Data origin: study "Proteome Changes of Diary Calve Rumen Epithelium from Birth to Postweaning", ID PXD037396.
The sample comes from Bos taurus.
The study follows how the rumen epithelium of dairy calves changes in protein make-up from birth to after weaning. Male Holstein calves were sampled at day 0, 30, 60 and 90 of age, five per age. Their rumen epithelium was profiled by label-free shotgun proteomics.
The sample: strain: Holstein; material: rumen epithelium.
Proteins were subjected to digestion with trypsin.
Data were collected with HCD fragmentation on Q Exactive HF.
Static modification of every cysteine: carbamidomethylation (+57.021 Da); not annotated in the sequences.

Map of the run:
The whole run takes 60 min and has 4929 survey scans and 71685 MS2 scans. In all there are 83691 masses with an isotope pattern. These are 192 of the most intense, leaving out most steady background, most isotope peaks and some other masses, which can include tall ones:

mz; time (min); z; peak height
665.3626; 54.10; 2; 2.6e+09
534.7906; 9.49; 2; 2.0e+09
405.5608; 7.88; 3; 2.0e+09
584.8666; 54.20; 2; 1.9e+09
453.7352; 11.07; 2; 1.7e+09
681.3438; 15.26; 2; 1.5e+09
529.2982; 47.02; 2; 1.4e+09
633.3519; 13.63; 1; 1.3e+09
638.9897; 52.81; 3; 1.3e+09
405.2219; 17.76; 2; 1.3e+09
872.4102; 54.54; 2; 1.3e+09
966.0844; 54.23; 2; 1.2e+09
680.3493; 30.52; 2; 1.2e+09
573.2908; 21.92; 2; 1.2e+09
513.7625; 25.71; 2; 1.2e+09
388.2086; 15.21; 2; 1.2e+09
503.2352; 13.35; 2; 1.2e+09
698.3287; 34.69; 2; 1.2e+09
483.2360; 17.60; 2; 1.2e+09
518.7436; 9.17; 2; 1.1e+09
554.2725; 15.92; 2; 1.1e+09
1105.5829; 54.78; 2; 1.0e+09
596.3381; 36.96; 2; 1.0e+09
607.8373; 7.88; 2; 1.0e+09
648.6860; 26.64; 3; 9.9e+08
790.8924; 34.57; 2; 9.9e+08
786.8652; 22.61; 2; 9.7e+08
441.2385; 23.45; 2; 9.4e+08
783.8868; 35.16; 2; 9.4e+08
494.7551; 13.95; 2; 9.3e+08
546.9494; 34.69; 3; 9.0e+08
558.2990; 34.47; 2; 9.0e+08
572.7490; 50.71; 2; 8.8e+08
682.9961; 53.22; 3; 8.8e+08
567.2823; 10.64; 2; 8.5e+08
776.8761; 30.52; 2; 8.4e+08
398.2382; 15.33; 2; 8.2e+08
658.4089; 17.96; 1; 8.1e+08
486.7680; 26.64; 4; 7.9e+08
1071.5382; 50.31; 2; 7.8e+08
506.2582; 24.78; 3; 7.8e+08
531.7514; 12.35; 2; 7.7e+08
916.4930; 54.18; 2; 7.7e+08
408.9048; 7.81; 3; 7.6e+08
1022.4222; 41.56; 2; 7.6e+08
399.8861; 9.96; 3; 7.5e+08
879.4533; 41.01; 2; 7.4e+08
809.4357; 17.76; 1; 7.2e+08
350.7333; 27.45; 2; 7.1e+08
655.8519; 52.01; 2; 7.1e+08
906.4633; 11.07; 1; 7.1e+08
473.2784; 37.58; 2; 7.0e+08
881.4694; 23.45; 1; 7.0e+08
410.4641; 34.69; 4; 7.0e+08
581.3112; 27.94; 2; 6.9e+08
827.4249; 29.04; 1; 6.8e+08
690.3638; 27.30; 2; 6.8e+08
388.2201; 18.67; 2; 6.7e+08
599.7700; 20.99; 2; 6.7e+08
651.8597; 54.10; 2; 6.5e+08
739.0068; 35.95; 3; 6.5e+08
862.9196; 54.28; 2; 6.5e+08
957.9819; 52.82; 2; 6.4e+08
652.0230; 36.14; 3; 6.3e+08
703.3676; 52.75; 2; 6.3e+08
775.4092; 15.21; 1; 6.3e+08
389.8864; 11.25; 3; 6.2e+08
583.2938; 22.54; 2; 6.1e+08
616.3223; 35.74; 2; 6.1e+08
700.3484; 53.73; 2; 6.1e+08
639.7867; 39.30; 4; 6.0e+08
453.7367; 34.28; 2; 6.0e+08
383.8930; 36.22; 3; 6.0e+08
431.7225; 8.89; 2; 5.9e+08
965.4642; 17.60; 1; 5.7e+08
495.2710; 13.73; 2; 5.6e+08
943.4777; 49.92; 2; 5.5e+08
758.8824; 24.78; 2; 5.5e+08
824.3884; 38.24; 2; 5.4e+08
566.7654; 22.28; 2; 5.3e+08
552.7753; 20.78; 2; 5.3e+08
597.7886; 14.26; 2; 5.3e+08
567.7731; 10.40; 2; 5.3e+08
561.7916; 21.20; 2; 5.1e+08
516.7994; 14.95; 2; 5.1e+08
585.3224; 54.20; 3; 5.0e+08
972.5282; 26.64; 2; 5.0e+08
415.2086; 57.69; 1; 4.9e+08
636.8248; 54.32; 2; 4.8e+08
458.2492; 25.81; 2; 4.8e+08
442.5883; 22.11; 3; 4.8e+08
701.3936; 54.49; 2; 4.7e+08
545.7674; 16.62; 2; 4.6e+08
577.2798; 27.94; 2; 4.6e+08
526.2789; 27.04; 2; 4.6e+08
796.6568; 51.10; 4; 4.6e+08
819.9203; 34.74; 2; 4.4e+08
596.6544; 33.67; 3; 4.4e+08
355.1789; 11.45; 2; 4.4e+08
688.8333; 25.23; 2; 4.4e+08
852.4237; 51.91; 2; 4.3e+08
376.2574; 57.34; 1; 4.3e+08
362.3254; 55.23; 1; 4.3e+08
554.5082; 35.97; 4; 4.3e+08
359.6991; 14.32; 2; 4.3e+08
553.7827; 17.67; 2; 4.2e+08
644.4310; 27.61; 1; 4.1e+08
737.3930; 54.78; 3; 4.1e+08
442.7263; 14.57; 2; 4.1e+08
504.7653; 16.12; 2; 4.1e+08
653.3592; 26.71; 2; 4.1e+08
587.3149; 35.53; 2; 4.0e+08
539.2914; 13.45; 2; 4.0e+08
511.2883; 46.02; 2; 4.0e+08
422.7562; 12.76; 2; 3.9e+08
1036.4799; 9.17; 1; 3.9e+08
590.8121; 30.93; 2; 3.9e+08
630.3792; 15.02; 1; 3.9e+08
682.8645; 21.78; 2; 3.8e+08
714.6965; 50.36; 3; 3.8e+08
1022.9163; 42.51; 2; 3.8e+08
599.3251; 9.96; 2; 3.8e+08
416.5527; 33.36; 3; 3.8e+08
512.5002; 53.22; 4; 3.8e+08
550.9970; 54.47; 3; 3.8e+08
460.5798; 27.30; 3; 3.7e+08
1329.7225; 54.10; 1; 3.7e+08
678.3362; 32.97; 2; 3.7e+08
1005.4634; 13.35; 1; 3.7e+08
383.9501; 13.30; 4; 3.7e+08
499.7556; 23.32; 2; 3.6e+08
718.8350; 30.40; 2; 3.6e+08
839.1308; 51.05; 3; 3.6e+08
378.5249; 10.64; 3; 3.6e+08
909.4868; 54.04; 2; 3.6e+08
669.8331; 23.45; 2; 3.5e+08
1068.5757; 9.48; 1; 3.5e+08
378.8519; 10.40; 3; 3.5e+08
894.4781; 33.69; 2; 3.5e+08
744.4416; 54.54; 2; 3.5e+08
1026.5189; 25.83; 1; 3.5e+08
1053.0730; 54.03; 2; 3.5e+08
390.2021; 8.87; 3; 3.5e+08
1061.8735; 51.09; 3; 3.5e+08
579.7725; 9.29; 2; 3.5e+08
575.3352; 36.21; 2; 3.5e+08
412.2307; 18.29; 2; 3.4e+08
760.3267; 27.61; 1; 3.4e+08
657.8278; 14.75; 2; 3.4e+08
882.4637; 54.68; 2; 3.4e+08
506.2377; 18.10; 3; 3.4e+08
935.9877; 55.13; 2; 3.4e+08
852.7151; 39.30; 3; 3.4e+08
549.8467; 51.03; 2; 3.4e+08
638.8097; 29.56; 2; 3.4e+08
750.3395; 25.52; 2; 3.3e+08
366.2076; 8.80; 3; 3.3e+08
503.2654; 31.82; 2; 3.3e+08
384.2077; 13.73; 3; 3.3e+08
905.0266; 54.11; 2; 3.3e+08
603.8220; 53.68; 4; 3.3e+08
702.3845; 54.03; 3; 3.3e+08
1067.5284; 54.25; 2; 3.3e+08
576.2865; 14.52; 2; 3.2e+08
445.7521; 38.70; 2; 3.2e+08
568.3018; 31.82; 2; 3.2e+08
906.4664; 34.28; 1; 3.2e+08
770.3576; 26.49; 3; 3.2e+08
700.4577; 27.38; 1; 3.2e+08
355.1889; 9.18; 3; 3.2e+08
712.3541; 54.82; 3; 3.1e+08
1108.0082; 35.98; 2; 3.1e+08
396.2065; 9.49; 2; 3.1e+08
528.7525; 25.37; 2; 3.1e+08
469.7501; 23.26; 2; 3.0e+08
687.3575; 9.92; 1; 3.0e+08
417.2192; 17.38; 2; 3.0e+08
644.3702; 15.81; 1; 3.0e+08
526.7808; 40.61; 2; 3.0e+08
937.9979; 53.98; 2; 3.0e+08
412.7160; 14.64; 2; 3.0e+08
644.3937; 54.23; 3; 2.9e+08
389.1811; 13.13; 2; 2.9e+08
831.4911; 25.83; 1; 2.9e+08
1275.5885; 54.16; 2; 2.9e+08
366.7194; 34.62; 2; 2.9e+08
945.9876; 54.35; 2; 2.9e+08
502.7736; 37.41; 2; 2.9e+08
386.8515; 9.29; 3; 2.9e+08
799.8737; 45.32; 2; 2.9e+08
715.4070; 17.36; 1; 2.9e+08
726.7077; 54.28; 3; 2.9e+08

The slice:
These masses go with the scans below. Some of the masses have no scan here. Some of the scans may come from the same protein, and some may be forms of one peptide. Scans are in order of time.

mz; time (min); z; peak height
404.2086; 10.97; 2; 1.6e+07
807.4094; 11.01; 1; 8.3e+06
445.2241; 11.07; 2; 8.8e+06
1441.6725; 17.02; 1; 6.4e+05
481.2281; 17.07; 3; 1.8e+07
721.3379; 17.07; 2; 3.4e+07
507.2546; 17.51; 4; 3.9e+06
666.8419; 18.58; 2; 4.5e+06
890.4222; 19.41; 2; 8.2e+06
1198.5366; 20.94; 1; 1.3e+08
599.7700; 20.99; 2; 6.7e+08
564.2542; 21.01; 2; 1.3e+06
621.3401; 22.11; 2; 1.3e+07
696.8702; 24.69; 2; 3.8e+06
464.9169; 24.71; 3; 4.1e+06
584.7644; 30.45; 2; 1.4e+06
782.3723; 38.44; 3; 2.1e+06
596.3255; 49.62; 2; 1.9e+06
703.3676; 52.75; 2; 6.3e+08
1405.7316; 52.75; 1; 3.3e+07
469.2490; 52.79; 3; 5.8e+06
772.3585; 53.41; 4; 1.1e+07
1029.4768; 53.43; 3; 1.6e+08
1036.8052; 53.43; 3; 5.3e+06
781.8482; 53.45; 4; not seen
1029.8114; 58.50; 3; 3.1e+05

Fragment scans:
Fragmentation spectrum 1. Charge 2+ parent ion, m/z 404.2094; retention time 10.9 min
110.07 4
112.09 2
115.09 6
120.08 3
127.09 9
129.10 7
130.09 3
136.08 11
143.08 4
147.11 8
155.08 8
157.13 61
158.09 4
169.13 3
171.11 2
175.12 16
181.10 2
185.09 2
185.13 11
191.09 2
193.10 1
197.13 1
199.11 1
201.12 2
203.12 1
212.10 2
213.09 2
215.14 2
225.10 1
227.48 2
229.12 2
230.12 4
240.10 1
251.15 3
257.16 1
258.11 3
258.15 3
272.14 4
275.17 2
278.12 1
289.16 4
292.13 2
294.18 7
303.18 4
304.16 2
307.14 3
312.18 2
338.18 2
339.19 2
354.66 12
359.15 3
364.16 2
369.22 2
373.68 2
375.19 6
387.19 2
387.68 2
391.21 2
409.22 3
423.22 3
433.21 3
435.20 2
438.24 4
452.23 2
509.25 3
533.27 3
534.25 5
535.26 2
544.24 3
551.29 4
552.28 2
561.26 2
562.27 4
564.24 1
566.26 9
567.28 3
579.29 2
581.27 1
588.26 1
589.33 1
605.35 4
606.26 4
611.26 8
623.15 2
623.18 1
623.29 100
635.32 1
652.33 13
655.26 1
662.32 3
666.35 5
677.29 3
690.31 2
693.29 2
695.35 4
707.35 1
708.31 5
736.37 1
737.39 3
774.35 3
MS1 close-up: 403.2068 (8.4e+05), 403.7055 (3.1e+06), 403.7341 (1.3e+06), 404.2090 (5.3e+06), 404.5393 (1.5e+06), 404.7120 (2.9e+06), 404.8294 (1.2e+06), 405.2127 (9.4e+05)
Fragment assignments: y7 (623.29), a2 (157.13), y1 (175.12), Y immonium (136.08), b2 (185.13), y6 (566.26), y1-NH3 (158.09), y3 (289.16), y3-NH3 (272.14), y7-NH3 (606.26), y5 (509.25), y4-NH3 (435.20), int. IG (171.11), b5-H2O (338.18), R-NH3 immonium (112.09), y4 (452.23), y8 (736.37)
Top hit: AIGGGYGGR 99%

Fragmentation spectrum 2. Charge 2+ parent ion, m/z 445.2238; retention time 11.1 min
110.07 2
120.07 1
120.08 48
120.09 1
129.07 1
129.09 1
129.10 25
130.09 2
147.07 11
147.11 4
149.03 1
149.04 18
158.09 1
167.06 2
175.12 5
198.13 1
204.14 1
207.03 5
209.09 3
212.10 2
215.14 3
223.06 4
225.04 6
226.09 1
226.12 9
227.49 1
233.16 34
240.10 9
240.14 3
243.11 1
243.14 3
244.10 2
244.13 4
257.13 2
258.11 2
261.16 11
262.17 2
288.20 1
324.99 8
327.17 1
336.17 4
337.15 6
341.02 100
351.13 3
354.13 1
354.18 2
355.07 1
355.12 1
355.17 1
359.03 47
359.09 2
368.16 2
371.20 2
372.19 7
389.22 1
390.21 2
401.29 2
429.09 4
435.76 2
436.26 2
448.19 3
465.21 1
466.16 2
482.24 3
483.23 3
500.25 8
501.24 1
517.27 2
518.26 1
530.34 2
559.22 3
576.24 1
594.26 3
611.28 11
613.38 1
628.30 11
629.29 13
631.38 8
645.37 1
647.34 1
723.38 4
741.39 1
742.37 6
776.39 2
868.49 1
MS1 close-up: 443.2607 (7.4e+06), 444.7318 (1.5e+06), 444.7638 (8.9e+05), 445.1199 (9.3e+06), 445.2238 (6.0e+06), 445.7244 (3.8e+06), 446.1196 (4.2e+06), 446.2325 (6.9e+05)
Fragment assignments: F immonium (120.08), a2 (233.16), y1-H2O (129.10), y5 (629.29), b2 (261.16), y5-H2O (611.28), b5-H2O (628.30), y2-H2O (226.12), y4 (500.25), y3 (372.19), y6 (742.37), y2 (244.13), y1 (147.11), y4-NH3 (483.23), y4-H2O (482.24), y1-NH3 (130.09), b3 (390.21), b4-NH3 (501.24), b4 (518.26)
Top hit: FLEQQN(-nh3)K 70%

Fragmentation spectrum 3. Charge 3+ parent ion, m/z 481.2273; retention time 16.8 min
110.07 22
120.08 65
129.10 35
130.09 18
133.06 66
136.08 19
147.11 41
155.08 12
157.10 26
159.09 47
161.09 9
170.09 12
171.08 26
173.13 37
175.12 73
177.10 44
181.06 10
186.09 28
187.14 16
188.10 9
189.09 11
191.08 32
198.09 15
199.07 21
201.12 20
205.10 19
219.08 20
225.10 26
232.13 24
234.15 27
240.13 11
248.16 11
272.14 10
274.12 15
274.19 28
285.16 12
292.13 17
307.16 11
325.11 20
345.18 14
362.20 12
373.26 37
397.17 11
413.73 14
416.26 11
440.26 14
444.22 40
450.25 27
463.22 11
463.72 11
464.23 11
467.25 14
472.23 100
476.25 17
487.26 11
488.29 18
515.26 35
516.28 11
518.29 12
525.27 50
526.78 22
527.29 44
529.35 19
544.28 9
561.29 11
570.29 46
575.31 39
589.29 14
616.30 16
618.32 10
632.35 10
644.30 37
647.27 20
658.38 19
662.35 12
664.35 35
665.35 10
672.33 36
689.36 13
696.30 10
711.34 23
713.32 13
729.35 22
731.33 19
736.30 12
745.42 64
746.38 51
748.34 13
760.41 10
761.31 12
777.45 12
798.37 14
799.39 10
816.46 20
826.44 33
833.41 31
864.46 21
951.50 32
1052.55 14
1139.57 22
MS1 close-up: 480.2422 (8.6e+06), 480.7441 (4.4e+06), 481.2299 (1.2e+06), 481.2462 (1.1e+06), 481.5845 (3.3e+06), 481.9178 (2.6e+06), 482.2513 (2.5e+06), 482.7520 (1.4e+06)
Fragment assignments: y4 (525.27), W immonium (159.09), y1 (147.11), b4 (444.22), b6 (644.30), y1-H2O (129.10), b5 (515.26), y2 (234.15), y5 (711.34), Y immonium (136.08), b7 (731.33), y1-NH3 (130.09), a6 (616.30), y3-NH3 (345.18), y6 (798.37), b7-H2O (713.32), y3 (362.20), a5 (487.26)
Top hit: SRAEAESWYQSK 99%

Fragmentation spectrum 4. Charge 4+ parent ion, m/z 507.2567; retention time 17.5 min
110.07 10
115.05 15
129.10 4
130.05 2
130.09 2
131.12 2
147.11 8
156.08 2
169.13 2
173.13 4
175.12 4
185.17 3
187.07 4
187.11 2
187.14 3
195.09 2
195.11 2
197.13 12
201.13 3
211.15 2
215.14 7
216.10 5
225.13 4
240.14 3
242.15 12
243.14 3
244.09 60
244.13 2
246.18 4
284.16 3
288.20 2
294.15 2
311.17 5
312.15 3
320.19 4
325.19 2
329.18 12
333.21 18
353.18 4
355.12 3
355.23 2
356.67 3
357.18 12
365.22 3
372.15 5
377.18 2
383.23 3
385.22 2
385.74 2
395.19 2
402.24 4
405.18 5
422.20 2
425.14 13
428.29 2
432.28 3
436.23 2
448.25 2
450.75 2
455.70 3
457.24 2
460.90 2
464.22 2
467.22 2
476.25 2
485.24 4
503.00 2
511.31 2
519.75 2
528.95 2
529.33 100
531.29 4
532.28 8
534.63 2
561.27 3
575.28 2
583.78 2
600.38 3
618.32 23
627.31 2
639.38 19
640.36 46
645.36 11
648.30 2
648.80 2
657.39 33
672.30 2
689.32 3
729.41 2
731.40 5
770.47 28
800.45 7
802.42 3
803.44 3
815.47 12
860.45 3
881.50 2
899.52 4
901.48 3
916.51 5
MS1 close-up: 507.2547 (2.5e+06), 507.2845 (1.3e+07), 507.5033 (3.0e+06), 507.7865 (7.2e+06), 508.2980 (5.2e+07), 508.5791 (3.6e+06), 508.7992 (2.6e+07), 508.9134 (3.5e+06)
Fragment assignments: y5 (618.32), b4 (425.14), H immonium (110.07), y6 (731.40), b7^2+ (405.18), y4 (531.29), y3 (402.24), y1 (175.12), b8^2+ (455.70), y7 (860.45), b10-NH3^2+ (575.28), y13^3+ (534.63), b11^2+ M+1 (648.80), b9^2+ (519.75), b11^2+ (648.30), b2 (195.09), b10^2+ (583.78), y3-NH3 (385.22), parent-NH3^4+ (503.00)
Top hit: HGDDLRN(deam)TKQEISEINR 85%

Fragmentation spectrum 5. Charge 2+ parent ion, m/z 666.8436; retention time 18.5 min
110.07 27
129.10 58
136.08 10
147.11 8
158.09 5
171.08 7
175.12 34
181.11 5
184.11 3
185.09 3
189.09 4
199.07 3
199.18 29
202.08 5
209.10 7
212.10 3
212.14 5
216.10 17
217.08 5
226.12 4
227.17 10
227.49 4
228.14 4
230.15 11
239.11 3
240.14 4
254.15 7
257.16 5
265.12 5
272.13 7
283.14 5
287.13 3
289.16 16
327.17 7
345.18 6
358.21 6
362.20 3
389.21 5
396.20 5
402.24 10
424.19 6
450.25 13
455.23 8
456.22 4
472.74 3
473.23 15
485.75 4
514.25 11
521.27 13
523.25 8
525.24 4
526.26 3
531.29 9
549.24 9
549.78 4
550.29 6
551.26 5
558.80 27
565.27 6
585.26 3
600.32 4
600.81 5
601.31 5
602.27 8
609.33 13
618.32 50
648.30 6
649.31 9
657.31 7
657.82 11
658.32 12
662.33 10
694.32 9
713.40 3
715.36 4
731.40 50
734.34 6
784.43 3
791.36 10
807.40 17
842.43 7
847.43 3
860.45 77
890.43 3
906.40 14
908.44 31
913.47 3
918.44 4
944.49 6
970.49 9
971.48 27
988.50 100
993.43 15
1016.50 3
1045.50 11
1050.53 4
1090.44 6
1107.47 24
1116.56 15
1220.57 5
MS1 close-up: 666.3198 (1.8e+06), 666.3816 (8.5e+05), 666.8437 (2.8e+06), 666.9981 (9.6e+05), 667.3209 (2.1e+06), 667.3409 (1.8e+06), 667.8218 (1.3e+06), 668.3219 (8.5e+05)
Relative to scan 4, the neutral mass is about 693.33 Da lighter. Recurring here: that scan's y1, y3, y4, y5, y6 and y7.
Fragment assignments: y8 (988.50), y7 (860.45), y5 (618.32), y6 (731.40), y1 (175.12), y8-NH3 (971.48), y9^2+ (558.80), y2 (289.16), b4 (473.23), y10^2+ (609.33), parent-NH3^2+ (658.32), b9-NH3^2+ (514.25), y3 (402.24), y8-H2O (970.49), y4 (531.29), b4-H2O (455.23), b3-H2O (327.17), y7-H2O (842.43), y2-NH3 (272.13), y9-NH3^2+ (550.29), b3 (345.18), int. TKQ (358.21), y1-NH3 (158.09), y10-NH3^2+ M+1 (601.31), y10-NH3^2+ (600.81), b2 (217.08), y8-H2O^2+ (485.75), a2 (189.09), b6 (715.36), y6-H2O (713.40), b2-H2O (199.07)
Top hit: N(deam)TKQEISEINR 99%

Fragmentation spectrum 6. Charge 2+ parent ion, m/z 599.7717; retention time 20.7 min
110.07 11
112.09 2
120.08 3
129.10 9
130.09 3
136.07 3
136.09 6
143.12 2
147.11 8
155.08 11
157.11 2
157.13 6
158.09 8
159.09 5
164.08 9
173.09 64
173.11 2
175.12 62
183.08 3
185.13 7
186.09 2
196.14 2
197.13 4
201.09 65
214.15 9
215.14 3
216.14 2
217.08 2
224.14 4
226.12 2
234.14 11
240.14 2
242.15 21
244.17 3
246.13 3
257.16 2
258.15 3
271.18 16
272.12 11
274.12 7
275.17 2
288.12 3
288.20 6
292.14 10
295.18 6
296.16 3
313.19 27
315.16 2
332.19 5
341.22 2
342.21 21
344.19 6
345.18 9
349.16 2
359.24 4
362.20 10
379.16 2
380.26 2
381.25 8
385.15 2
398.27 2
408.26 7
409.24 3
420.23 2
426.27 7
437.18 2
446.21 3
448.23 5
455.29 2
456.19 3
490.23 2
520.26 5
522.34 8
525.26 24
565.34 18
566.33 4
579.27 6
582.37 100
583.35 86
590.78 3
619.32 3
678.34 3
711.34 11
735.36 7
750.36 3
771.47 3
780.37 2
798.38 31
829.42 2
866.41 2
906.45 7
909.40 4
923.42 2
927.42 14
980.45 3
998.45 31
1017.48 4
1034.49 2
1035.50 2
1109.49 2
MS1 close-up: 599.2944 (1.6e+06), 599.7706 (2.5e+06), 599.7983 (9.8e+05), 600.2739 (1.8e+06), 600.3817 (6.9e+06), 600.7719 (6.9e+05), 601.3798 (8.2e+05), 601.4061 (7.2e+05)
Against scan 3, the neutral mass is about 243.13 Da lighter. The peaks in common include scan 3's y1, y2, y3, y4, y5 and y6. Moved by the same mass: scan 3's b4 to 201.09 (b2 here), b5 to 272.12 (b3 here).
Fragment assignments: b2 (201.09), a2 (173.09), y8 (998.45), y6 (798.38), y4 (525.26), y7 (927.42), b3 (272.12), y2 (234.14), y5 (711.34), y3 (362.20), y3-NH3 (345.18), y1-H2O (129.10), y1 (147.11), y3-H2O (344.19), W immonium (159.09), y7-H2O (909.40), Y immonium (136.07), int. AES (288.12), y8-H2O (980.45), b2-H2O (183.08), y1-NH3 (130.09), int. SWY (437.18), y9-H2O (1109.49), y2-H2O (216.14), int. YQS (379.16)
Top hit: AEAESWYQSK 99%

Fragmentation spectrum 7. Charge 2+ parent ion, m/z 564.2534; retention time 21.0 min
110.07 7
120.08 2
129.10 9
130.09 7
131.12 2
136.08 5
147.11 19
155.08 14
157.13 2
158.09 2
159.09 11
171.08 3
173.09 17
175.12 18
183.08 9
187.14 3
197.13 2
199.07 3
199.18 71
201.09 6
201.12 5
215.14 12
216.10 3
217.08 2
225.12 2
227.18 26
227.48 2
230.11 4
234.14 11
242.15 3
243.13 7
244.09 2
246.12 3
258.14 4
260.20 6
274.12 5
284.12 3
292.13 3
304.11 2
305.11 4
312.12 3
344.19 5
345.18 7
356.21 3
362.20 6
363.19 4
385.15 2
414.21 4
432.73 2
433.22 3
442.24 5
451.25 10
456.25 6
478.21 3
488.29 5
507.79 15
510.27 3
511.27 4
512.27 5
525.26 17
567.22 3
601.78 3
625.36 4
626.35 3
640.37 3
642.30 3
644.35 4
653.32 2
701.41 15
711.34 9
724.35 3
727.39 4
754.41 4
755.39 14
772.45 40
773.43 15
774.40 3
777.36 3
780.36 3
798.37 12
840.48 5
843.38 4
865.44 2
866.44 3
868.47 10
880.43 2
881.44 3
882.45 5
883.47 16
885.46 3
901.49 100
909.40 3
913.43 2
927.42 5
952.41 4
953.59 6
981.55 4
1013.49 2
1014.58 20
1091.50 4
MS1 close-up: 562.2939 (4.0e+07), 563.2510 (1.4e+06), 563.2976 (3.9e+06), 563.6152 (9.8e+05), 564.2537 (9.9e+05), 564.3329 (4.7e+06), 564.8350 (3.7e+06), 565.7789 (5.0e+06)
Against scan 6, this peptide measures about 71.04 Da lighter. The two peak together, so the shorter may have broken off the longer in the ion source. The peaks in common include that scan's y1, y2, y3, y4, y5, y6 and y7. Moved by the same mass: scan 6's b3 to 201.09 (b2 here).
Fragment assignments: y1 (147.11), a2 (173.09), y4 (525.26), y6 (798.37), y2 (234.14), W immonium (159.09), b2-H2O (183.08), y1-H2O (129.10), y5 (711.34), y1-NH3 (130.09), y3-NH3 (345.18), b2 (201.09), y3 (362.20), Y immonium (136.08), y7 (927.42), y3-H2O (344.19), y6-H2O (780.36), y7-H2O (909.40), b3-H2O (312.12)
Top hit: EAESWYQSK 99%

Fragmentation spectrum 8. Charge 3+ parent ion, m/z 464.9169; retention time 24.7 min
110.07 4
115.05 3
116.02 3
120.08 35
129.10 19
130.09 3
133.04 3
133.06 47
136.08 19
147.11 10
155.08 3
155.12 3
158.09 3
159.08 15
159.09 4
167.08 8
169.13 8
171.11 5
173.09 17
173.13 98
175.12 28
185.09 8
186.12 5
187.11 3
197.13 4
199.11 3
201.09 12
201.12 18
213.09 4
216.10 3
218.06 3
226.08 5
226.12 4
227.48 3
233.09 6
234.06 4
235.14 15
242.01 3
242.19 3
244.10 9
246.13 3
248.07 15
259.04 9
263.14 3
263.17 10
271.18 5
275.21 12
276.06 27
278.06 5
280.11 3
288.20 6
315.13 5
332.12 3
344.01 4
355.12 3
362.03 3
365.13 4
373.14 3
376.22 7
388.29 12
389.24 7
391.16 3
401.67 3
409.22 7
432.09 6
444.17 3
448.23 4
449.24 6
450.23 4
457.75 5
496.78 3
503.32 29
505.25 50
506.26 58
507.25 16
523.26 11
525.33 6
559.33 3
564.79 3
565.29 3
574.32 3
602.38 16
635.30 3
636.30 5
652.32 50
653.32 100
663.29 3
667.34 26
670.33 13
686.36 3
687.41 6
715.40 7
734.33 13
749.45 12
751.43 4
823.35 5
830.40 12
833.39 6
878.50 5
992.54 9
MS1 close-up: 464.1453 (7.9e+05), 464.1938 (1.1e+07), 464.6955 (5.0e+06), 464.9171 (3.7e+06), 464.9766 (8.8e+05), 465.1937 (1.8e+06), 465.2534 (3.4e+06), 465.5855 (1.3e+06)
Fragment assignments: a2 (173.13), F immonium (120.08), y4 (503.32), y1-H2O (129.10), b2 (201.12), y5 (602.38), y3 (388.29), y6 (749.45), y2 (275.21), y1 (147.11), y8 (992.54), int. AEN (315.13), y7 (878.50), y8^2+ (496.78), y1-NH3 (130.09), int. AENE (444.17), int. NEF (391.16)
Top hit: TVAENEFVN(deam)LKK 99%

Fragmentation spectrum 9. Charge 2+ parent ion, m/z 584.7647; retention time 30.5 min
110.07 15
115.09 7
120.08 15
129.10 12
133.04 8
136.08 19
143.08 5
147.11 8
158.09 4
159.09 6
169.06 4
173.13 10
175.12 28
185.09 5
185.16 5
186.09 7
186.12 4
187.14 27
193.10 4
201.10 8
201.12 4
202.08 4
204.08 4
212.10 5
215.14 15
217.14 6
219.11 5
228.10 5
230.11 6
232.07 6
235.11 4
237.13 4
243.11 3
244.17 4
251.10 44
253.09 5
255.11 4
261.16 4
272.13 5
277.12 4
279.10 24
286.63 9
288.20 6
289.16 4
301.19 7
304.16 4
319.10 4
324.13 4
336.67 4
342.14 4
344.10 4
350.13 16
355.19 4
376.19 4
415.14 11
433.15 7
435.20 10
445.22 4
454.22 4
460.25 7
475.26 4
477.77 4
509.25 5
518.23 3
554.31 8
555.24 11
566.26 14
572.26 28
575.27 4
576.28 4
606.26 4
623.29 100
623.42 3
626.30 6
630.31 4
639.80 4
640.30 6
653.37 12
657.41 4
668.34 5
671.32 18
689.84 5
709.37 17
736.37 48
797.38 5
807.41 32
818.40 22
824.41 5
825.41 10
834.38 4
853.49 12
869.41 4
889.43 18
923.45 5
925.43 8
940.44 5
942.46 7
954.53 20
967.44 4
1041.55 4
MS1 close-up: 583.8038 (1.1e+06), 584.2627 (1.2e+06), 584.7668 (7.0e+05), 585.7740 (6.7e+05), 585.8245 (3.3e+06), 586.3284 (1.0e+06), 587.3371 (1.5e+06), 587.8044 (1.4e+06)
Relative to scan 1, the neutral mass is about 361.11 Da heavier. Recurring here: that scan's y1, y3, y5, y6, y7 and y8.
Fragment assignments: y7 (623.29), y8 (736.37), y9 (807.41), y1 (175.12), Y immonium (136.08), y6 (566.26), b5-H2O (415.14), y4-NH3 (435.20), C(cam) immonium (133.04), b5 (433.15), y3-NH3 (272.13), y5 (509.25), y1-NH3 (158.09), y10 (967.44), int. SCA (319.10), y7-NH3 (606.26), y3 (289.16), b4-H2O (344.10), b3 (202.08)
Top hit: GGSCAIGGGYGGR 99%

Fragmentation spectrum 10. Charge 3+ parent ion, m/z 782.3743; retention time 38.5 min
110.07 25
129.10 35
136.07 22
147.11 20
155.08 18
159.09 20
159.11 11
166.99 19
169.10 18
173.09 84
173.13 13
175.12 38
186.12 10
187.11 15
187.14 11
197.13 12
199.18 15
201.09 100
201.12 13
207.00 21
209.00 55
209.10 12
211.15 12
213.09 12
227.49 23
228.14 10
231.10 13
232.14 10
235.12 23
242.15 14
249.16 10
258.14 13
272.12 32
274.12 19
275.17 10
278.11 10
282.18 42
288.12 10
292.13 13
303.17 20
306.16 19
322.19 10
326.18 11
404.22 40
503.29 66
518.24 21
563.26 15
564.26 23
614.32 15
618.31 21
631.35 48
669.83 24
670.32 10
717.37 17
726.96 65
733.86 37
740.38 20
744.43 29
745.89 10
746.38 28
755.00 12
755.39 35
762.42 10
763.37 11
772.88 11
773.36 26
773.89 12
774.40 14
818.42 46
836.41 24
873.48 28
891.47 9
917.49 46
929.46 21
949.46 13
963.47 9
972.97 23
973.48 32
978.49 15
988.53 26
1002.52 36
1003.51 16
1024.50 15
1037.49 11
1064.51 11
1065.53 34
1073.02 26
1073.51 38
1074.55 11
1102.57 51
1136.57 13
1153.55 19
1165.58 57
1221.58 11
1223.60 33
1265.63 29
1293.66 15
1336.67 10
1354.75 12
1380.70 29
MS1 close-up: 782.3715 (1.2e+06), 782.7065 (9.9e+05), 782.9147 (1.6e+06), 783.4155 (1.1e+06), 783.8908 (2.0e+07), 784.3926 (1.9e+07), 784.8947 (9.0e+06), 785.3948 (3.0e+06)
Compared with scan 6, the neutral mass is about 1146.57 Da heavier. Recurring here: scan 6's b2 and b3. Shifted by that mass: that scan's y1 to 1293.66 (y11 here), y2 to 1380.70 (y12 here).
Fragment assignments: b2 (201.09), a2 (173.09), y5 (503.29), y10 (1165.58), y6 (631.35), y4 (404.22), y1 (175.12), y9 (1002.52), y16^2+ M+1 (973.48), b3 (272.12), y7 (744.43), y12 (1380.70), y8 (873.48), y13-NH3^2+ (746.38), y18^2+ (1073.02), y14^2+ (836.41), y16^2+ (972.97), Y immonium (136.07), y15^2+ (929.46), W immonium (159.09), y3 (303.17), y11 (1293.66), y6-NH3 (614.32), y17^2+ (1037.49), y18-NH3^2+ (1064.51), int. AES (288.12), y2 (232.14), y13-H2O^2+ (745.89)
Top hit: AEAESWYQSKYEELQVTAGR 99%

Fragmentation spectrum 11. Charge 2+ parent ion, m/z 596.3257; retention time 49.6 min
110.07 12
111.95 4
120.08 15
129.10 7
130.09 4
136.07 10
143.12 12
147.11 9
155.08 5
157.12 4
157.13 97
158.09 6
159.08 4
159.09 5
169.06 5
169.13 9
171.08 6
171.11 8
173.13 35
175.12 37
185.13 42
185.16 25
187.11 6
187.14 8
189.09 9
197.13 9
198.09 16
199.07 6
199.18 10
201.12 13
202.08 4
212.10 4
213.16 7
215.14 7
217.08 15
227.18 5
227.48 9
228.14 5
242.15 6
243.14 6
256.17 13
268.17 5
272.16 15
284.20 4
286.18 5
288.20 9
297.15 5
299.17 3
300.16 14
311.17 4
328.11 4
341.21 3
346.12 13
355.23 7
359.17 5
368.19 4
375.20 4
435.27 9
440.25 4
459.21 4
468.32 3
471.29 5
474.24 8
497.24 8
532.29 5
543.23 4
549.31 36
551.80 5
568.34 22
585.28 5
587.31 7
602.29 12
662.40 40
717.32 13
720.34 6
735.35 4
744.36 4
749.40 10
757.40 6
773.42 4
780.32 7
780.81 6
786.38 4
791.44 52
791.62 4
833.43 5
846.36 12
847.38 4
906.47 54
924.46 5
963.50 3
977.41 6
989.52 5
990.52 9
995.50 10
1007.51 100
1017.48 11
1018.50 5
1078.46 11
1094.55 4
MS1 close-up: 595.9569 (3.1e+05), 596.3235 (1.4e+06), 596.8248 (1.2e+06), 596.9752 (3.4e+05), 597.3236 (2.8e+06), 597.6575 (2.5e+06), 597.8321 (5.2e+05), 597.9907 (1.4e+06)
Fragment assignments: y8 (1007.51), a2 (157.13), y7 (906.47), y6 (791.44), b2 (185.13), y5 (662.40), y1 (175.12), y4 (549.31), F immonium (120.08), int. TD (217.08), int. TDE (346.12), int. LT-H2O (197.13), y3 (435.27), y2 (288.20), int. TD-CO (189.09), int. LT-CO (187.14), int. LT (215.14), parent-H2O^2+ (587.31), int. EI (243.14), y1-NH3 (158.09), int. TD-H2O (199.07), y9-H2O^2+ (551.80), y4-NH3 (532.29), b3 (286.18), b3-H2O (268.17), y6-H2O (773.42), int. TDE-H2O (328.11), int. LTDE (459.21), int. INF (375.20)
Top hit: ALTDEINFLR 99%

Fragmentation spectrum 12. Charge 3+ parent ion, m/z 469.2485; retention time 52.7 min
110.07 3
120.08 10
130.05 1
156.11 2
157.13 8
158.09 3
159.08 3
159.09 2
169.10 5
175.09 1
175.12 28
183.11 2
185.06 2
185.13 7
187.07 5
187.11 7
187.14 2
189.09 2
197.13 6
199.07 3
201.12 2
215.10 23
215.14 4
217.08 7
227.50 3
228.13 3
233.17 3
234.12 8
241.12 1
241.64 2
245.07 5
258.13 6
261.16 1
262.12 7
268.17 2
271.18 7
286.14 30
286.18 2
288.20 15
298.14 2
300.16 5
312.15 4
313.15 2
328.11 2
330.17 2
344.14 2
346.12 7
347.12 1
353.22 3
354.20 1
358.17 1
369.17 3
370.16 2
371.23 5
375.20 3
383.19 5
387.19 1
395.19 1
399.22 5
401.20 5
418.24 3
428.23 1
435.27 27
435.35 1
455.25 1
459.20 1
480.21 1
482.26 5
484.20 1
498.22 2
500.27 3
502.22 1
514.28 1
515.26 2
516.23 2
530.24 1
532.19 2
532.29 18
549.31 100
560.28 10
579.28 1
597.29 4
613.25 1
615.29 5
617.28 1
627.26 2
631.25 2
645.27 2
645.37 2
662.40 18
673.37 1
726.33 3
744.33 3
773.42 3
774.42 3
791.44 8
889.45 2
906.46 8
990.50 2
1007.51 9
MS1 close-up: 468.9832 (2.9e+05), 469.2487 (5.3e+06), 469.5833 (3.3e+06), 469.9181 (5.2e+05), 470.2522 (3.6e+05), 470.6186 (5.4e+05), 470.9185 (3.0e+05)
Compared with scan 11, the neutral mass is about 214.09 Da heavier. Recurring here: that scan's y1, y2, y3, y4, y5, y6, y7 and y8. Shifted by that mass: scan 11's b2 to 399.22 (b4 here), b3 to 500.27 (b5 here).
Fragment assignments: y4 (549.31), b3 (286.14), y1 (175.12), y3 (435.27), b2 (215.10), y5 (662.40), y4-NH3 (532.29), y2 (288.20), F immonium (120.08), y8 (1007.51), y7 (906.46), int. AL-CO (157.13), int. NF-CO (234.12), y6 (791.44), a2 (187.11), int. TD (217.08), y2-NH3 (271.18), int. TDE (346.12), int. NF (262.12), int. AL (185.13), int. LT-H2O (197.13), int. DE (245.07), a4 (371.23), int. DA (187.07), b4 (399.22), int. DALT (401.20), b5-H2O (482.26), int. DAL (300.16), b6 (615.29), b6-H2O (597.29), int. LT (215.14), y1-NH3 (158.09), int. INF (375.20), y6-NH3 (774.42), y6-H2O (773.42), b7-H2O (726.33), b7 (744.33), y3-NH3 (418.24), int. TD-H2O (199.07), b5 (500.27), int. DA-CO (159.08), int. IN (228.13), y5-NH3 (645.37), int. ALT (286.18), int. TDE-H2O (328.11), int. ALT-H2O (268.17), int. LT-CO (187.14), y7-NH3 (889.45), int. TD-CO (189.09), int. FL (261.16), int. LTDE (459.20)
Top hit: VDALTDEINFLR 99%

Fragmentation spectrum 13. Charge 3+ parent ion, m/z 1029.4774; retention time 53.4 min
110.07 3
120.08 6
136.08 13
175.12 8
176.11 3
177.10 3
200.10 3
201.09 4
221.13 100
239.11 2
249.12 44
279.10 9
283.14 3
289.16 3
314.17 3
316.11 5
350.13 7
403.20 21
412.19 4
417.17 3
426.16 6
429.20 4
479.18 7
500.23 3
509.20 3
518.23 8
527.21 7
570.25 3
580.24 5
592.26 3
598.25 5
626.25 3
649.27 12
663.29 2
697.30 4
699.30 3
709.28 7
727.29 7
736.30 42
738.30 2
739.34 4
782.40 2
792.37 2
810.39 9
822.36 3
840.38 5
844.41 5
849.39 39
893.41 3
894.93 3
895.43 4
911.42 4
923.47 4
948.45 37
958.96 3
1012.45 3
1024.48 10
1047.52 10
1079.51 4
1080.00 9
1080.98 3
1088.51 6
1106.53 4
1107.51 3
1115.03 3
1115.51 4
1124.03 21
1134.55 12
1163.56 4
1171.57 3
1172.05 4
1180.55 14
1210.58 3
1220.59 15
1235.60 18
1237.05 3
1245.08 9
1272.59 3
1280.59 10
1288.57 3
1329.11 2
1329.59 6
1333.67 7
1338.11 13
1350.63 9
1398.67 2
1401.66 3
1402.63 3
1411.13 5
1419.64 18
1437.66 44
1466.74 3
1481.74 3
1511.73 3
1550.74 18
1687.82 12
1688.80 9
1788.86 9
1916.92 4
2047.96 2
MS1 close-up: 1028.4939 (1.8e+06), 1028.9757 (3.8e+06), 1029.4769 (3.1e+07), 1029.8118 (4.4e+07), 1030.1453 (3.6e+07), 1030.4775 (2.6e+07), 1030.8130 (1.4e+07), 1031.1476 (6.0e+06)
Fragment assignments: a2 (221.13), y13 (1437.66), b2 (249.12), y6 (736.30), y7 (849.39), y8 (948.45), y20^2+ (1124.03), y3 (403.20), y14 (1550.74), y25^2+ (1419.64), y11 (1235.60), y21^2+ (1180.55), Y immonium (136.08), y24^2+ (1338.11), y5 (649.27), y10 (1134.55), y15 (1687.82), y9 (1047.52), y18^2+ (1024.48), y23^2+ (1280.59), y22^2+ (1245.08), y19-NH3^2+ (1080.00), y12 (1350.63), int. YD (279.10), y16 (1788.86), y4 (518.23), y1 (175.12), int. YDAE (479.18), b6 (727.29), b4 (527.21), int. YDA (350.13), b6-H2O (709.28), y19^2+ (1088.51), int. FYD (426.16), F immonium (120.08), y24-NH3^2+ (1329.59), b5 (598.25), int. DAE (316.11), b5-H2O (580.24), y25-NH3^2+ (1411.13), y15^2+ (844.41), b7 (840.38), y20-NH3^2+ (1115.51), y19-H2O^2+ (1079.51), y21-NH3^2+ (1172.05), int. AE (201.09), int. DAEL (429.20), y16^2+ M+1 (895.43), b3 (412.19), y17 (1916.92), b8 (911.42), b4-H2O (509.20), b7-H2O (822.36), int. AEL (314.17), y16^2+ (894.93), int. AQ (200.10), a5 (570.25), H immonium (110.07), b22-H2O^2+ (1210.58), a6 (699.30), y20-H2O^2+ (1115.03), b8-H2O (893.41), y21-H2O^2+ (1171.57), y17^2+ (958.96), y2 (289.16), int. TH (239.11), y18 (2047.96), y24-H2O^2+ (1329.11)
Top hit: TFYDAELAQMQTHISDTSVVLSMDNNR 99%

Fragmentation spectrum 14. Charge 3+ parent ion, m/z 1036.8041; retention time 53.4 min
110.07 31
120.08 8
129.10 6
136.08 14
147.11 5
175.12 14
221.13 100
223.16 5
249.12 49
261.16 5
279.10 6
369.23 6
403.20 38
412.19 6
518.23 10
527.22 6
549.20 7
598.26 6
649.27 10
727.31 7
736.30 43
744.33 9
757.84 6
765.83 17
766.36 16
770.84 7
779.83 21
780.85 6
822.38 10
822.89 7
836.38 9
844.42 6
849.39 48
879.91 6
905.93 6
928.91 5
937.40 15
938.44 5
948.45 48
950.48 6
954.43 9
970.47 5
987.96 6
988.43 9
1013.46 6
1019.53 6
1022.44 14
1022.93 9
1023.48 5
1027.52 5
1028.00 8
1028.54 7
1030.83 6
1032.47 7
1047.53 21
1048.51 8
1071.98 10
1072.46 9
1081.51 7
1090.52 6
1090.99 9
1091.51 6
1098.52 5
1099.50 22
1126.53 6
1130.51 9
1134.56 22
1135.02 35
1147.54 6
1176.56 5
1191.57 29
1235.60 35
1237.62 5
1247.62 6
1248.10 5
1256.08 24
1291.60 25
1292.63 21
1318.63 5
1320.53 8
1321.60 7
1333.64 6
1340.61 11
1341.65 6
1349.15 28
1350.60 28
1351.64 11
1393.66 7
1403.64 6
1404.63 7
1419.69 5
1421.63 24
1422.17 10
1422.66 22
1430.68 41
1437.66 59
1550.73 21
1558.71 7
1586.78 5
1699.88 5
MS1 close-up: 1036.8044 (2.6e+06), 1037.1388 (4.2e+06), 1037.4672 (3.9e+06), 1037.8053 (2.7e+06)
Fragment assignments: nothing assigned
Top hit: no peptide assigned

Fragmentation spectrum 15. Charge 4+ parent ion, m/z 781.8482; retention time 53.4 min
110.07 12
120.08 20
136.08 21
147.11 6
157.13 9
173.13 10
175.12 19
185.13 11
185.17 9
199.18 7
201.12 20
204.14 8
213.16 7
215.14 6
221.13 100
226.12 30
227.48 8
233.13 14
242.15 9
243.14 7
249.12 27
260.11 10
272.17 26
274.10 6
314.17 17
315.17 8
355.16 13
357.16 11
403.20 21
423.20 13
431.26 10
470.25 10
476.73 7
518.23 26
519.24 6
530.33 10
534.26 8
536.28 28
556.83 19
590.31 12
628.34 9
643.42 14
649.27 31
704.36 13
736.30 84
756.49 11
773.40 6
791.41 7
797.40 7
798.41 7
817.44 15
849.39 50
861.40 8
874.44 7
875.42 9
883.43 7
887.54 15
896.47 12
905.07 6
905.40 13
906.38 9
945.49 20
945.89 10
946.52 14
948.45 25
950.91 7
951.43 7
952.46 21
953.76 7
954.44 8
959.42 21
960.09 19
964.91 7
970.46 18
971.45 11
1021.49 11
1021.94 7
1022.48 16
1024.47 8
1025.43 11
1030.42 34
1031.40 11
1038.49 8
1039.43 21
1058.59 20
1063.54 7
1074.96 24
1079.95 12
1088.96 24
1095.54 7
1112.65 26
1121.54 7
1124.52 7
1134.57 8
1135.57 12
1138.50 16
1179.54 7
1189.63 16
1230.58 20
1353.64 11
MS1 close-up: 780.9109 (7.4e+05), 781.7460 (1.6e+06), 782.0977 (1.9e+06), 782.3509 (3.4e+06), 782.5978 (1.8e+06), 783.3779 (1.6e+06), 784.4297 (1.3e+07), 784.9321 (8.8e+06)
Fragment assignments: a2 (221.13), y6 (736.30), y7 (849.39), b18-H2O^2+ (1030.42), y5 (649.27), b2 (249.12), y4 (518.23), y8 (948.45), b19^2+ (1088.96), b18^2+ (1039.43), Y immonium (136.08), y3 (403.20), y25^3+ (959.42), F immonium (120.08), y1 (175.12), int. AEL (314.17), b20^2+ (1138.50), y24^3+ M+1 (905.40), b19-H2O^2+ (1079.95), H immonium (110.07), y10 M+1 (1135.57), y10 (1134.57), y18^2+ (1024.47), y24^3+ (905.07)
Top hit: TFYDAELAQMQTHISDTSVVLSMDNNR with a potassium ion in place of a proton (+37.956 Da); the site is not settled 40%

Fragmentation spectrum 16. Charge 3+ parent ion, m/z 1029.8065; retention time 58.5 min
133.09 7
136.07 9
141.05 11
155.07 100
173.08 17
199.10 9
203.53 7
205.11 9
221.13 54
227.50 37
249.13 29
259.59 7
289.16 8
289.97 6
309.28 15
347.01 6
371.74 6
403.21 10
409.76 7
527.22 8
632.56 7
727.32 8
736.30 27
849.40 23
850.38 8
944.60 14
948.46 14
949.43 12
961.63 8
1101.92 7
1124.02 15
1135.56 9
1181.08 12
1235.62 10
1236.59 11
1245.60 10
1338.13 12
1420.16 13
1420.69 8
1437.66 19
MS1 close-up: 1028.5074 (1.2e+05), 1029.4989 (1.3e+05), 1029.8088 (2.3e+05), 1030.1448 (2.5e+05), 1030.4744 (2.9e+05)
Fragment assignments: a2 (221.13), b2 (249.13), y6 (736.30), y7 (849.40), y13 (1437.66), y8 (948.46), y25^2+ (1420.16), y21^2+ (1181.08), y22-H2O^2+ (1236.59), y3 (403.21), y22^2+ (1245.60), y11 (1235.62), Y immonium (136.07), y2 (289.16), b4 (527.22)
Top hit: TFYDAELAQMQ(deam)THISDTSVVLSMDNNR 40%; or TFYDAELAQ(deam)MQTHISDTSVVLSMDNNR 40%
The doubt is over which residue is modified.

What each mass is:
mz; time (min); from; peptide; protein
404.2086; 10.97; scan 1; AIGGGYGGR; KRT6A
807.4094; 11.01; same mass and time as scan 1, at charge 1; AIGGGYGGR; KRT6A
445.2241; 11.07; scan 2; FLEQQN(-nh3)K (uncertain); KRT6A (or a close relative), if the peptide is right
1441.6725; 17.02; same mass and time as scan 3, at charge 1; SRAEAESWYQSK; KRT6A
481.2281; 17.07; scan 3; SRAEAESWYQSK; KRT6A
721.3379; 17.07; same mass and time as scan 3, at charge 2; SRAEAESWYQSK; KRT6A
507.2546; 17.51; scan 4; HGDDLRN(deam)TKQEISEINR; KRT6A
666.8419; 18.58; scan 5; N(deam)TKQEISEINR; KRT6A
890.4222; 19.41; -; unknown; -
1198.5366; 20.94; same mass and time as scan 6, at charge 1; AEAESWYQSK; KRT6A
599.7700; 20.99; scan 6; AEAESWYQSK; KRT6A
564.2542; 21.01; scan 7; EAESWYQSK; KRT6A
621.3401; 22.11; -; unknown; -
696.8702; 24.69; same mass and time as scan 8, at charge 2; TVAENEFVN(deam)LKK; KRT6A
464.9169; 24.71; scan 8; TVAENEFVN(deam)LKK; KRT6A
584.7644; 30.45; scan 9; GGSCAIGGGYGGR; KRT6A
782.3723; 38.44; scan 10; AEAESWYQSKYEELQVTAGR; KRT6A
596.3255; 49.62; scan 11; ALTDEINFLR; KRT6A
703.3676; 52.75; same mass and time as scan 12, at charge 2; VDALTDEINFLR; KRT6A
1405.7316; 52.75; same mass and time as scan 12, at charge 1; VDALTDEINFLR; KRT6A
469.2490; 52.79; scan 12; VDALTDEINFLR; KRT6A
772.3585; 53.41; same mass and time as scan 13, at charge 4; TFYDAELAQMQTHISDTSVVLSMDNNR; KRT6A
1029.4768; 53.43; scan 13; TFYDAELAQMQTHISDTSVVLSMDNNR; KRT6A
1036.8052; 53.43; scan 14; unknown; -
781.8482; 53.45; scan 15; TFYDAELAQMQTHISDTSVVLSMDNNR and a potassium ion in place of a proton (+37.956 Da), position not fixed by the fragments (only a guess); KRT6A, if the peptide is right
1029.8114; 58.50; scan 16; TFYDAELAQMQ(deam)THISDTSVVLSMDNNR (only a guess); KRT6A, if the peptide is right

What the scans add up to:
- Scans 1, 3, 4, 5, 6, 7, 8, 9, 10, 11, 12 and 13: 12 peptides of KRT6A protein (KRT6A, A4FV94). These scans cover residues 73-85, 261-272, 288-326 and 348-386 of its 571 residues. Scans 2, 15 and 16 may belong here too.